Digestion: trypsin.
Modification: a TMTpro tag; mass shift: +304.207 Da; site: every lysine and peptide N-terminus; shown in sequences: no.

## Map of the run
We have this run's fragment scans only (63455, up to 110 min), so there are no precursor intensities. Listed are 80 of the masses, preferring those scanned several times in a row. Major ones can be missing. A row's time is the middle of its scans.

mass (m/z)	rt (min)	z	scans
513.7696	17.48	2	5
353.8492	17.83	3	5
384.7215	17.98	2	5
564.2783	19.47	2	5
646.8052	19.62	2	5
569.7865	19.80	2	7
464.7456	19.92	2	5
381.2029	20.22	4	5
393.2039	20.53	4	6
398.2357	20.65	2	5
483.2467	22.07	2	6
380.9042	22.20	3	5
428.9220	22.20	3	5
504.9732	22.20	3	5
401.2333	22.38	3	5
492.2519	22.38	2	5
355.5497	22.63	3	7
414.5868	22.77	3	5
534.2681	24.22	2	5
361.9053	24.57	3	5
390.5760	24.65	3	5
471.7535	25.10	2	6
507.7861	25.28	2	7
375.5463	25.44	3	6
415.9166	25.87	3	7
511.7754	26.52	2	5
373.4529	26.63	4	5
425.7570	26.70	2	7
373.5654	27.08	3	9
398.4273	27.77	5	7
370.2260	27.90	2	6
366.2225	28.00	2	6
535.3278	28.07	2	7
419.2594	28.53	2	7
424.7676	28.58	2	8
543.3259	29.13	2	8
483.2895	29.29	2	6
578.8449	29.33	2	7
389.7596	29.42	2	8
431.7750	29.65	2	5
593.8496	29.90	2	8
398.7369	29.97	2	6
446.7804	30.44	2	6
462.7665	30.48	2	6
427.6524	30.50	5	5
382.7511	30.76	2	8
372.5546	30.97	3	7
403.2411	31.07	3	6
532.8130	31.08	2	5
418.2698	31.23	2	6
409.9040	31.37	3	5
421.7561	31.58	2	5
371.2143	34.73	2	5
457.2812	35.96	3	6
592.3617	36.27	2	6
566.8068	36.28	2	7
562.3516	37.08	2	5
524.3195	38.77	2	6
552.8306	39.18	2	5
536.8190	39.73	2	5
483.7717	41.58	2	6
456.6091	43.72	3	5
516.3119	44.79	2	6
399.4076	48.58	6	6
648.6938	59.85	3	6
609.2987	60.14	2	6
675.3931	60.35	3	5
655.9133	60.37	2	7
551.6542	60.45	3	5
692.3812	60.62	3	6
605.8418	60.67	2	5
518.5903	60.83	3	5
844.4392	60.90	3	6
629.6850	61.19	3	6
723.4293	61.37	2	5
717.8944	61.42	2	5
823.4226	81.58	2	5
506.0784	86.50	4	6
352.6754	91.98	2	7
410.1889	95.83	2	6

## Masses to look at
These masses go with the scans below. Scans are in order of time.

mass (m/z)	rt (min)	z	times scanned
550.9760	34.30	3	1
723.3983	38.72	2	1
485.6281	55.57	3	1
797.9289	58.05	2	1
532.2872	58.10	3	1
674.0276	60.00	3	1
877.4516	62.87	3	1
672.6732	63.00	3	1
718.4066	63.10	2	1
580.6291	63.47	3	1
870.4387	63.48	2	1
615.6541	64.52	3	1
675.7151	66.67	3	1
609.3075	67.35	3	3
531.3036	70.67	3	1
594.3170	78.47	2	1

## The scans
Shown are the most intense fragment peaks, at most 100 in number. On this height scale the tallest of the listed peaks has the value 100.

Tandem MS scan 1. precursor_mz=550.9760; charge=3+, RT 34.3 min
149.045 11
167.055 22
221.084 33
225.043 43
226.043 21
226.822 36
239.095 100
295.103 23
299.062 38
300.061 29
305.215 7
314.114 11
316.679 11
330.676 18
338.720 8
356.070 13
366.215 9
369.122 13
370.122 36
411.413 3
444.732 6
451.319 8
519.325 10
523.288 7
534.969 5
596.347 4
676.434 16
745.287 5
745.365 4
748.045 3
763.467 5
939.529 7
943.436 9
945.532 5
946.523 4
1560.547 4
Peak labels: 451.32 -> y1 +K, 676.43 -> y3 +PQ, 338.72 -> y3^2, 763.47 -> y4 +S, 523.29 -> b2 +AM(ox), 330.68 -> b3^2 +H, 444.73 -> b5^2 +VE, 596.35 -> b3-CH4SO, 305.22 -> cleaved tag
Call: AM(ox)HVESPQK (0.90)

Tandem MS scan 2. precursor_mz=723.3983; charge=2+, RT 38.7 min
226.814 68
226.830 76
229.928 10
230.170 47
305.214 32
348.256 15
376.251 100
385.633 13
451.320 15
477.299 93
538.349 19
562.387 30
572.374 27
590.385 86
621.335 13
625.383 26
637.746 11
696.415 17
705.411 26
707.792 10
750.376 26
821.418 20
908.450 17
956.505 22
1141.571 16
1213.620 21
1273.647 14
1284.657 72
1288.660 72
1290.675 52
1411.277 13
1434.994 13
Peak labels: 451.32 -> y1 +K, 538.35 -> y2 +S, 625.38 -> y3 +S, 696.42 -> y4 +A, 956.51 -> y6 +ME, 621.34 -> b4, 750.38 -> b5 +E, 821.42 -> b6 +A, 908.45 -> b7 +S, 305.21 -> cleaved tag
Call: GGAMEASSK (0.99)

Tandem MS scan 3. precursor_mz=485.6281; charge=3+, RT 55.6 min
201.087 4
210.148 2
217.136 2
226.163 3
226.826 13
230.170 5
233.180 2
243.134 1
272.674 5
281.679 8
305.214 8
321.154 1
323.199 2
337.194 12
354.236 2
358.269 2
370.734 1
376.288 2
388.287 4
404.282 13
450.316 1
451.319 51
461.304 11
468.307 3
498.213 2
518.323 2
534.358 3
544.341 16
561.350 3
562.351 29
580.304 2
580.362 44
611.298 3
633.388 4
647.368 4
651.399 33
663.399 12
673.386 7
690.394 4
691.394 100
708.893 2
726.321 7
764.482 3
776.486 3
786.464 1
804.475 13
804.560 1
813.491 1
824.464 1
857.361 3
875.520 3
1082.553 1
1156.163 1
Peak labels: 451.32 -> y1 +K, 226.16 -> y1^2, 580.36 -> y2 +E, 651.40 -> y3 +A, 764.48 -> y4 +L, 404.28 -> b1 +V, 461.30 -> b2 +G, 562.35 -> b3 +T, 691.39 -> b4 +E, 804.48 -> b5 +L, 875.52 -> b6 +A, 281.68 -> y2-H2O^2, 633.39 -> y3-H2O, 544.34 -> b3-H2O, 673.39 -> b4-H2O, 786.46 -> b5-H2O, 376.29 -> a1, 534.36 -> a3, 663.40 -> a4, 776.49 -> a5, 201.09 -> int(AE), 243.13 -> int(EL), 305.21 -> cleaved tag
Call: VGTELAEK (0.99)

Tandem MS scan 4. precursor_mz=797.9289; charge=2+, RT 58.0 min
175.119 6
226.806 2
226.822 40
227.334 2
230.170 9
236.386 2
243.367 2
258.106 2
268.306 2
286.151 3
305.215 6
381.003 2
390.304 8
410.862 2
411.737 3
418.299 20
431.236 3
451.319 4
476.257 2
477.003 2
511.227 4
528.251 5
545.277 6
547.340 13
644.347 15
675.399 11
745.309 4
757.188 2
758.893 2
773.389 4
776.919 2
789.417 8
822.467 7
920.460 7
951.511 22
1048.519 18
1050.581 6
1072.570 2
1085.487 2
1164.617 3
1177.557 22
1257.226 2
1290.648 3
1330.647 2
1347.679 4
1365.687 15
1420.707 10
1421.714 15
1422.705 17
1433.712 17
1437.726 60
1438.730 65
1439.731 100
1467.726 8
Peak labels: 175.12 -> y1 +R, 431.24 -> y3 +QQ, 545.28 -> y4 +N, 644.35 -> y5 +V, 773.39 -> y6 +E, 920.46 -> y7 +F, 1048.52 -> y8 +Q, 1177.56 -> y9 +E, 418.30 -> b1 +L, 547.34 -> b2 +E, 675.40 -> b3 +Q, 822.47 -> b4 +F, 951.51 -> b5 +E, 1050.58 -> b6 +V, 1164.62 -> b7 +N, 286.15 -> y2-NH3, 528.25 -> y4-NH3, 390.30 -> a1, 789.42 -> p-NH3^2, 305.22 -> cleaved tag
Call: LEQFEVNQQR (0.99)

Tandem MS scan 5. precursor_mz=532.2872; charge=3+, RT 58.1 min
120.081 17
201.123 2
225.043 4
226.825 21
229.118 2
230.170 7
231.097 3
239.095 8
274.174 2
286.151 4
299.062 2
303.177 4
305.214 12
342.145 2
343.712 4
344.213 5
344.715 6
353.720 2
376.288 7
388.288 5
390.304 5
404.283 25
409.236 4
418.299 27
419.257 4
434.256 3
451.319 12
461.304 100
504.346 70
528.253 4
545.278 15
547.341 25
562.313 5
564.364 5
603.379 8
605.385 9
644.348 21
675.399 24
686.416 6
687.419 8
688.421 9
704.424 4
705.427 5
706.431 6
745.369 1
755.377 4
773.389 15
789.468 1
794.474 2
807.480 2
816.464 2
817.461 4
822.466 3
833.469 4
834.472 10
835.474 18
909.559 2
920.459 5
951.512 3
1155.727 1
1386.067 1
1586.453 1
Same neutral mass as scan 4, in a different charge state and at about the same time. Recurring here: that scan's b2, b3, b4, b5, y4, y5, y6 and y7.
Peak labels: 303.18 -> y2 +QR, 545.28 -> y4 +NQ, 644.35 -> y5 +V, 773.39 -> y6 +E, 920.46 -> y7 +F, 418.30 -> b1 +L, 547.34 -> b2 +E, 675.40 -> b3 +Q, 822.47 -> b4 +F, 951.51 -> b5 +E, 286.15 -> y2-NH3, 528.25 -> y4-NH3, 755.38 -> y6-H2O, 390.30 -> a1, 794.47 -> a4, 120.08 -> imm. F, 305.21 -> cleaved tag
Call: LEQFEVNQQR (0.99)

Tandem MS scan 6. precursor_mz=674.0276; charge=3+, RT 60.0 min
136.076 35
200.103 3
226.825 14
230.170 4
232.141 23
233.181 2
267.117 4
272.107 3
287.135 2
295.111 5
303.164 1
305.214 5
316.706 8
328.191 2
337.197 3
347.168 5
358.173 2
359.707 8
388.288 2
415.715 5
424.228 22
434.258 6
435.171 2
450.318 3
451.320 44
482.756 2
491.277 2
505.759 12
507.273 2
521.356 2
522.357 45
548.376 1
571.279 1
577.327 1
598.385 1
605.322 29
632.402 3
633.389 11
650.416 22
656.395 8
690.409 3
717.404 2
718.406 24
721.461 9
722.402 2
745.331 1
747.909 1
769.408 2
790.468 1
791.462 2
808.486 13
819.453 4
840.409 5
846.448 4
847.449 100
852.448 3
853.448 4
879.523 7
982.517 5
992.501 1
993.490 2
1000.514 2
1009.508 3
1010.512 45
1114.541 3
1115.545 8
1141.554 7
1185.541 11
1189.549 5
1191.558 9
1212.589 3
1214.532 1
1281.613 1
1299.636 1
Peak labels: 451.32 -> y1 +K, 522.36 -> y2 +A, 650.42 -> y3 +Q, 808.49 -> y5 +SA, 879.52 -> y6 +A, 434.26 -> b1 +E, 491.28 -> b2 +G, 605.32 -> b3 +N, 718.41 -> b4 +L, 847.45 -> b5 +E, 1010.51 -> b6 +Y, 1141.55 -> b7 +M, 1212.59 -> b8 +A, 632.40 -> y3-H2O, 633.39 -> y3-NH3, 790.47 -> y5-H2O, 791.46 -> y5-NH3, 992.50 -> b6-H2O, 993.49 -> b6-NH3, 1281.61 -> b9-H2O, 577.33 -> a3, 690.41 -> a4, 819.45 -> a5, 982.52 -> a6, 200.10 -> int(AQ), 267.12 -> int(YM-CO), 287.14 -> int(SAQ), 295.11 -> int(YM), 358.17 -> int(ASAQ), 136.08 -> imm. Y, 305.21 -> cleaved tag
Call: EGNLEYMASAQAK (0.99)

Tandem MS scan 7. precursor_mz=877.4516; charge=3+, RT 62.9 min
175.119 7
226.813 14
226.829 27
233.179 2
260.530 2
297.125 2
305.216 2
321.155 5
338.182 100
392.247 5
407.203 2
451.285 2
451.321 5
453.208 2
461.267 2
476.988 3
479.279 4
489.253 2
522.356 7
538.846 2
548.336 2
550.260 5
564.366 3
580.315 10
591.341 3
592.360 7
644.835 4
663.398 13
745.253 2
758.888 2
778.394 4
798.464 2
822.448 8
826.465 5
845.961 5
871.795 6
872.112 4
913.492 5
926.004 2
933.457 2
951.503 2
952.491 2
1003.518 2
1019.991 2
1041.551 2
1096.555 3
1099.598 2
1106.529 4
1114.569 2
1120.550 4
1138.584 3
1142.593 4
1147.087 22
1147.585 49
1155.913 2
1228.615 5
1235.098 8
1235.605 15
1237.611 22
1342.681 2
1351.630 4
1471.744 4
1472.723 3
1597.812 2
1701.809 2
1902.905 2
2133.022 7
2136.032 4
Peak labels: 175.12 -> y1 +R, 338.18 -> y2 +Y, 453.21 -> y3 +N(deam), 550.26 -> y4 +P, 580.32 -> y10^2, 644.84 -> y11^2 +E, 758.89 -> y13^2 +VE, 1019.99 -> y19^2, 392.25 -> b1 +S, 479.28 -> b2 +S, 592.36 -> b3 +L, 663.40 -> b4 +A, 826.47 -> b5 +Y, 913.49 -> b6 +S, 1114.57 -> b9 +GGS, 1342.68 -> b11 +VE, 1147.09 -> b20^2, 1228.62 -> b21^2 +Y, 321.16 -> y2-NH3, 1142.59 -> y10-NH3, 461.27 -> b2-H2O, 1096.56 -> b9-H2O, 451.29 -> a2, 564.37 -> a3, 798.46 -> a5, 305.22 -> cleaved tag, 1147.59 -> b20^2+i
Call: SSLAYSGGSVEEPLSGVRPN(deam)YR (0.99)

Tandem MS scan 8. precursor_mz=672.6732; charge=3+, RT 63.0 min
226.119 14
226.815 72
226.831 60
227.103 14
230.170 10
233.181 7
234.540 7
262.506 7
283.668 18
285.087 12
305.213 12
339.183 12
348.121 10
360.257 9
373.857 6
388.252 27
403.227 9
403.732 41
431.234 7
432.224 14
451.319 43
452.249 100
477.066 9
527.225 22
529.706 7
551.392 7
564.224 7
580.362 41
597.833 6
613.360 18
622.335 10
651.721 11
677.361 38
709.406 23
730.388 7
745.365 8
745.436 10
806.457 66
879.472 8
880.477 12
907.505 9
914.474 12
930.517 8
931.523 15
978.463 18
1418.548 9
Peak labels: 451.32 -> y1 +K, 580.36 -> y2 +E, 709.41 -> y3 +E, 806.46 -> y4 +P, 403.73 -> y4^2, 907.51 -> y5 +T, 452.25 -> b1 +M(ox), 677.36 -> b3 +PQ, 978.46 -> b5 +WD, 613.36 -> b3-CH4SO, 914.47 -> b5-CH4SO, 226.12 -> int(PQ), 227.10 -> int(PE), 348.12 -> int(DMT), 527.23 -> int(PQWD), 305.21 -> cleaved tag
Call: M(ox)PQWDMTPEEK (0.99)

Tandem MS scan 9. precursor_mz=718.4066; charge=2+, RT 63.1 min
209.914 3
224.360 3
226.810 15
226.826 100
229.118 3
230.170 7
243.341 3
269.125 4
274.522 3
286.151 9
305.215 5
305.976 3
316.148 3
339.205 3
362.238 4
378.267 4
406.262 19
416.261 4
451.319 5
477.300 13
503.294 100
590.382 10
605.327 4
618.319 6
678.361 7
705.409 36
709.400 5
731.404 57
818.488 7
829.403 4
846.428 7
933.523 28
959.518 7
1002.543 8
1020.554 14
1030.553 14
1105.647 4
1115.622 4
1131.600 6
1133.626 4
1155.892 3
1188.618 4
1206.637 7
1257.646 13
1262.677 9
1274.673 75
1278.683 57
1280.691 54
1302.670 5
Peak labels: 416.26 -> y3 +LQR, 503.29 -> y4 +S, 618.32 -> y5 +D, 731.40 -> y6 +L, 846.43 -> y7 +D, 959.52 -> y8 +I, 1030.55 -> y9 +A, 406.26 -> b1 +T, 477.30 -> b2 +A, 590.38 -> b3 +I, 705.41 -> b4 +D, 818.49 -> b5 +L, 933.52 -> b6 +D, 1020.55 -> b7 +S, 1133.63 -> b8 +L, 286.15 -> y2-NH3, 829.40 -> y7-NH3, 1002.54 -> b7-H2O, 1115.62 -> b8-H2O, 378.27 -> a1, 1105.65 -> a8, 709.40 -> p-H2O^2, 229.12 -> int(ID), 316.15 -> int(LDS), 305.22 -> cleaved tag
Call: TAIDLDSLQR (0.99)

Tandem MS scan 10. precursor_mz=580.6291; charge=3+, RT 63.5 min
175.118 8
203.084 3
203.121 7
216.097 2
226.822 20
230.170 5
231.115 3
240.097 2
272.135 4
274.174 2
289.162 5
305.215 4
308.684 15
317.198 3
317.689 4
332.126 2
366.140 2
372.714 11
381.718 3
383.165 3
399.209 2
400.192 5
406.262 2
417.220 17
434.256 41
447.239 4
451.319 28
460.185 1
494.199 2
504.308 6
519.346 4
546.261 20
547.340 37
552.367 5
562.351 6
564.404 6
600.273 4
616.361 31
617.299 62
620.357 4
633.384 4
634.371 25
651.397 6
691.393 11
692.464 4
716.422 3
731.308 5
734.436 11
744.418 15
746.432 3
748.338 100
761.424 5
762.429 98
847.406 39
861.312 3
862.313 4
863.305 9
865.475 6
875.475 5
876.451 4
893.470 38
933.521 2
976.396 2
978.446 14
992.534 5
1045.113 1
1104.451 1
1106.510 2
Peak labels: 175.12 -> y1 +R, 289.16 -> y2 +N, 417.22 -> y3 +Q, 546.26 -> y4 +E, 617.30 -> y5 +A, 748.34 -> y6 +M, 847.41 -> y7 +V, 978.45 -> y8 +M, 1106.51 -> y9 +Q, 434.26 -> b1 +E, 547.34 -> b2 +L, 634.37 -> b3 +S, 762.43 -> b4 +Q, 893.47 -> b5 +M, 992.53 -> b6 +V, 272.14 -> y2-NH3, 399.21 -> y3-H2O, 400.19 -> y3-NH3, 600.27 -> y5-NH3, 731.31 -> y6-NH3, 616.36 -> b3-H2O, 744.42 -> b4-H2O, 876.45 -> b5-NH3, 406.26 -> a1, 519.35 -> a2, 734.44 -> a4, 865.48 -> a5, 203.08 -> int(MA), 203.12 -> int(MV-CO), 216.10 -> int(SQ), 231.12 -> int(MV), 332.13 -> int(MAE), 460.19 -> int(MAEQ), 305.22 -> cleaved tag
Call: ELSQMVMAEQNR (0.99)

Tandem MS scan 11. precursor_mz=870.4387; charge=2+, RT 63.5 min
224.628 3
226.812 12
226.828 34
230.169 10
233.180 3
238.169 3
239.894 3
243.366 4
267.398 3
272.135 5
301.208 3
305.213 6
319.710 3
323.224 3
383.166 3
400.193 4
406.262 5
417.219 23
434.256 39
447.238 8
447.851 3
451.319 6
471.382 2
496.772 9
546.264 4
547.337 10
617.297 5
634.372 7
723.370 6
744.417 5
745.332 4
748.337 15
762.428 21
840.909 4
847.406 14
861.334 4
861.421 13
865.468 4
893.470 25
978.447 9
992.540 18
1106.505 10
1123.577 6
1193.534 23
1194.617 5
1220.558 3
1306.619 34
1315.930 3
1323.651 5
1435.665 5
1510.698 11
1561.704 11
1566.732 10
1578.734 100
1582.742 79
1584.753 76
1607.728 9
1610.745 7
The same neutral mass as scan 10, in a different charge state and at about the same time. Shared peaks include scan 10's b6, y3, y4, y5, y6, y7, y8 and y9.
Peak labels: 417.22 -> y3 +QNR, 546.26 -> y4 +E, 617.30 -> y5 +A, 748.34 -> y6 +M, 847.41 -> y7 +V, 978.45 -> y8 +M, 1106.51 -> y9 +Q, 1193.53 -> y10 +S, 1306.62 -> y11 +L, 434.26 -> b1 +E, 547.34 -> b2 +L, 634.37 -> b3 +S, 762.43 -> b4 +Q, 893.47 -> b5 +M, 992.54 -> b6 +V, 1123.58 -> b7 +M, 1194.62 -> b8 +A, 1323.65 -> b9 +E, 272.14 -> y2-NH3, 400.19 -> y3-NH3, 744.42 -> b4-H2O, 406.26 -> a1, 865.47 -> a5, 305.21 -> cleaved tag
Call: ELSQMVMAEQNR (0.99)

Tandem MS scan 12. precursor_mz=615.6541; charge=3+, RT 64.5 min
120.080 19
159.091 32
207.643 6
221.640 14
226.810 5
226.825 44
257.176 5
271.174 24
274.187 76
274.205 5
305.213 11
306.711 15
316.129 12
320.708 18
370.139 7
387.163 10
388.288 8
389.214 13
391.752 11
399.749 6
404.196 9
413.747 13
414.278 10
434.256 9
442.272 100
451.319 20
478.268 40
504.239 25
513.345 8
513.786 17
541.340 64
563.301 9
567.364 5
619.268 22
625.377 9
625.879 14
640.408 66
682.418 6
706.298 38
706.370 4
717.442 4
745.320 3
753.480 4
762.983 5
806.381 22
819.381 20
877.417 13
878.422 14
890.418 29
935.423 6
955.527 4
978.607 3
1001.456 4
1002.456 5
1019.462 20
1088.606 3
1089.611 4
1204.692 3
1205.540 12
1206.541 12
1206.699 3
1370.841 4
Peak labels: 274.19 -> y2 +VR, 389.21 -> y3 +D, 504.24 -> y4 +D, 619.27 -> y5 +N(deam), 706.30 -> y6 +S, 819.38 -> y7 +L, 890.42 -> y8 +A, 1019.46 -> y9 +E, 1205.54 -> y10 +W, 442.27 -> b1 +H, 221.64 -> b1^2, 541.34 -> b2 +V, 271.17 -> b2^2, 640.41 -> b3 +V, 320.71 -> b3^2, 413.75 -> b4^2 +W, 955.53 -> b5 +E, 478.27 -> b5^2, 513.79 -> b6^2 +A, 1001.46 -> y9-H2O, 414.28 -> a1, 513.35 -> a2, 316.13 -> int(WE), 387.16 -> int(WEA), 159.09 -> imm. W, 305.21 -> cleaved tag, 1002.46 -> y9-H2O+i, 1206.54 -> y10+i
Call: HVVWEALSN(deam)DDVR (0.99)

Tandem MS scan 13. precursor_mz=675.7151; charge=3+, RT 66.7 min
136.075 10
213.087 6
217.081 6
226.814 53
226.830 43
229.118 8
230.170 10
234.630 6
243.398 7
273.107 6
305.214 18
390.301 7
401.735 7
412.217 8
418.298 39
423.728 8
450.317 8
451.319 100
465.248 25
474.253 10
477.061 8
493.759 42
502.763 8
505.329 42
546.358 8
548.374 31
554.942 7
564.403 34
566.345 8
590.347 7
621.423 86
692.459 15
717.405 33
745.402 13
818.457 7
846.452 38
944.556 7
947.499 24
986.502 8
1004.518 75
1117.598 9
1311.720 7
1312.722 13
Peak labels: 451.32 -> y1 +K, 564.40 -> y2 +I, 621.42 -> y3 +G, 692.46 -> y4 +A, 590.35 -> y9^2, 418.30 -> b1 +I, 505.33 -> b2 +S, 717.41 -> b4 +PD, 846.45 -> b5 +Q(deam), 947.50 -> b6 +T, 1004.52 -> b7 +G, 1117.60 -> b8 +I, 986.50 -> b7-H2O, 390.30 -> a1, 818.46 -> a5, 213.09 -> int(PD), 217.08 -> int(DT), 229.12 -> int(ID), 305.21 -> cleaved tag
Call: ISPDQ(deam)TGIDTAGIK (0.99)

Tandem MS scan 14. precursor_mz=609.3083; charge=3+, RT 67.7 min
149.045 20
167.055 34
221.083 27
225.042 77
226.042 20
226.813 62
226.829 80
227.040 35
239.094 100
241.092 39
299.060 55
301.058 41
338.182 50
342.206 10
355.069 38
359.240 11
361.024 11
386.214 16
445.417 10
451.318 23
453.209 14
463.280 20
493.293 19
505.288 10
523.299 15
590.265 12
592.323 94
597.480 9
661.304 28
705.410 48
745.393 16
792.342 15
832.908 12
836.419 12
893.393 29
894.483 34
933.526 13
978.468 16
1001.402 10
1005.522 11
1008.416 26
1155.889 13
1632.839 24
Peak labels: 338.18 -> y2 +YR, 453.21 -> y3 +D, 590.27 -> y4 +H, 661.30 -> y5 +A, 792.34 -> y6 +M, 893.39 -> y7 +T, 1008.42 -> y8 +D, 463.28 -> b2 +SA, 592.32 -> b3 +E, 705.41 -> b4 +L, 933.53 -> b6 +LD
Call: SAELLDTMAHDYR (0.99)

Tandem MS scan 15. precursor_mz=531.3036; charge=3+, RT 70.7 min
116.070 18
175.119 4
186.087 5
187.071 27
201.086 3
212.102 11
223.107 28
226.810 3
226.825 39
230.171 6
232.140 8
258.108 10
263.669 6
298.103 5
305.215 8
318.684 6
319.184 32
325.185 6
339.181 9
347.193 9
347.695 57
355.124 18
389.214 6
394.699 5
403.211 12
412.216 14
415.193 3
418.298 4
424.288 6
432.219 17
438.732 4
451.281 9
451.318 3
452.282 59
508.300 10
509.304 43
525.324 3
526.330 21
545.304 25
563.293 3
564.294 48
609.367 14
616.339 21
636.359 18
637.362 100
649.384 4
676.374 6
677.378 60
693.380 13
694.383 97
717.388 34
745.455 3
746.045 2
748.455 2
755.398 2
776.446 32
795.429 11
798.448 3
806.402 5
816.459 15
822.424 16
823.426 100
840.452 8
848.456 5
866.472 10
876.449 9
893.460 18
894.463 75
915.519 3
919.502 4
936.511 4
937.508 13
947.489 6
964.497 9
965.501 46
Peak labels: 175.12 -> y1 +R, 232.14 -> y2 +G, 432.22 -> y4 +AE, 545.30 -> y5 +I, 616.34 -> y6 +A, 717.39 -> y7 +T, 816.46 -> y8 +V, 915.52 -> y9 +V, 564.29 -> b3 +GSD, 677.38 -> b4 +L, 776.45 -> b5 +V, 415.19 -> y4-NH3, 798.45 -> y8-H2O, 649.38 -> a4, 748.46 -> a5, 305.22 -> cleaved tag
Call: GSDLVVTAIAEGR (0.99)

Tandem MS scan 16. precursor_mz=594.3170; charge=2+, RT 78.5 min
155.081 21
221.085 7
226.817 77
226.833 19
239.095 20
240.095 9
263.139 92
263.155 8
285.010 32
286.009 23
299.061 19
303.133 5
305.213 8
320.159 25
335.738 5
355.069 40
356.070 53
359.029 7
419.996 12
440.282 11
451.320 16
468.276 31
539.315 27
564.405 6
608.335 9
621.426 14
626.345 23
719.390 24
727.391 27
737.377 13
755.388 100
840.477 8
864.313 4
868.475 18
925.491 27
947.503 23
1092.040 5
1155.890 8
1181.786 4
Peak labels: 263.14 -> y2 +PF, 320.16 -> y3 +G, 468.28 -> b1 +Y, 539.32 -> b2 +A, 626.35 -> b3 +S, 755.39 -> b4 +E, 868.48 -> b5 +I, 925.49 -> b6 +G, 608.34 -> b3-H2O, 737.38 -> b4-H2O, 440.28 -> a1, 727.39 -> a4, 840.48 -> a5, 155.08 -> int(GP), 305.21 -> cleaved tag
Call: YASEIGPF (0.99)

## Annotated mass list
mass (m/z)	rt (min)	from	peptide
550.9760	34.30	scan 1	AM(ox)HVESPQK
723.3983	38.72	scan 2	GGAMEASSK
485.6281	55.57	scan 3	VGTELAEK
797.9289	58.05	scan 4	LEQFEVNQQR
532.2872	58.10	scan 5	LEQFEVNQQR
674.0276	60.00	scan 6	EGNLEYMASAQAK
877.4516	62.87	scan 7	SSLAYSGGSVEEPLSGVRPN(deam)YR
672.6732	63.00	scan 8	M(ox)PQWDMTPEEK
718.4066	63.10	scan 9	TAIDLDSLQR
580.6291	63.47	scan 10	ELSQMVMAEQNR
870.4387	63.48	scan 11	ELSQMVMAEQNR
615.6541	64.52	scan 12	HVVWEALSN(deam)DDVR
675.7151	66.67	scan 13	ISPDQ(deam)TGIDTAGIK
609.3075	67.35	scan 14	SAELLDTMAHDYR
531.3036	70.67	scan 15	GSDLVVTAIAEGR
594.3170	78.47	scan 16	YASEIGPF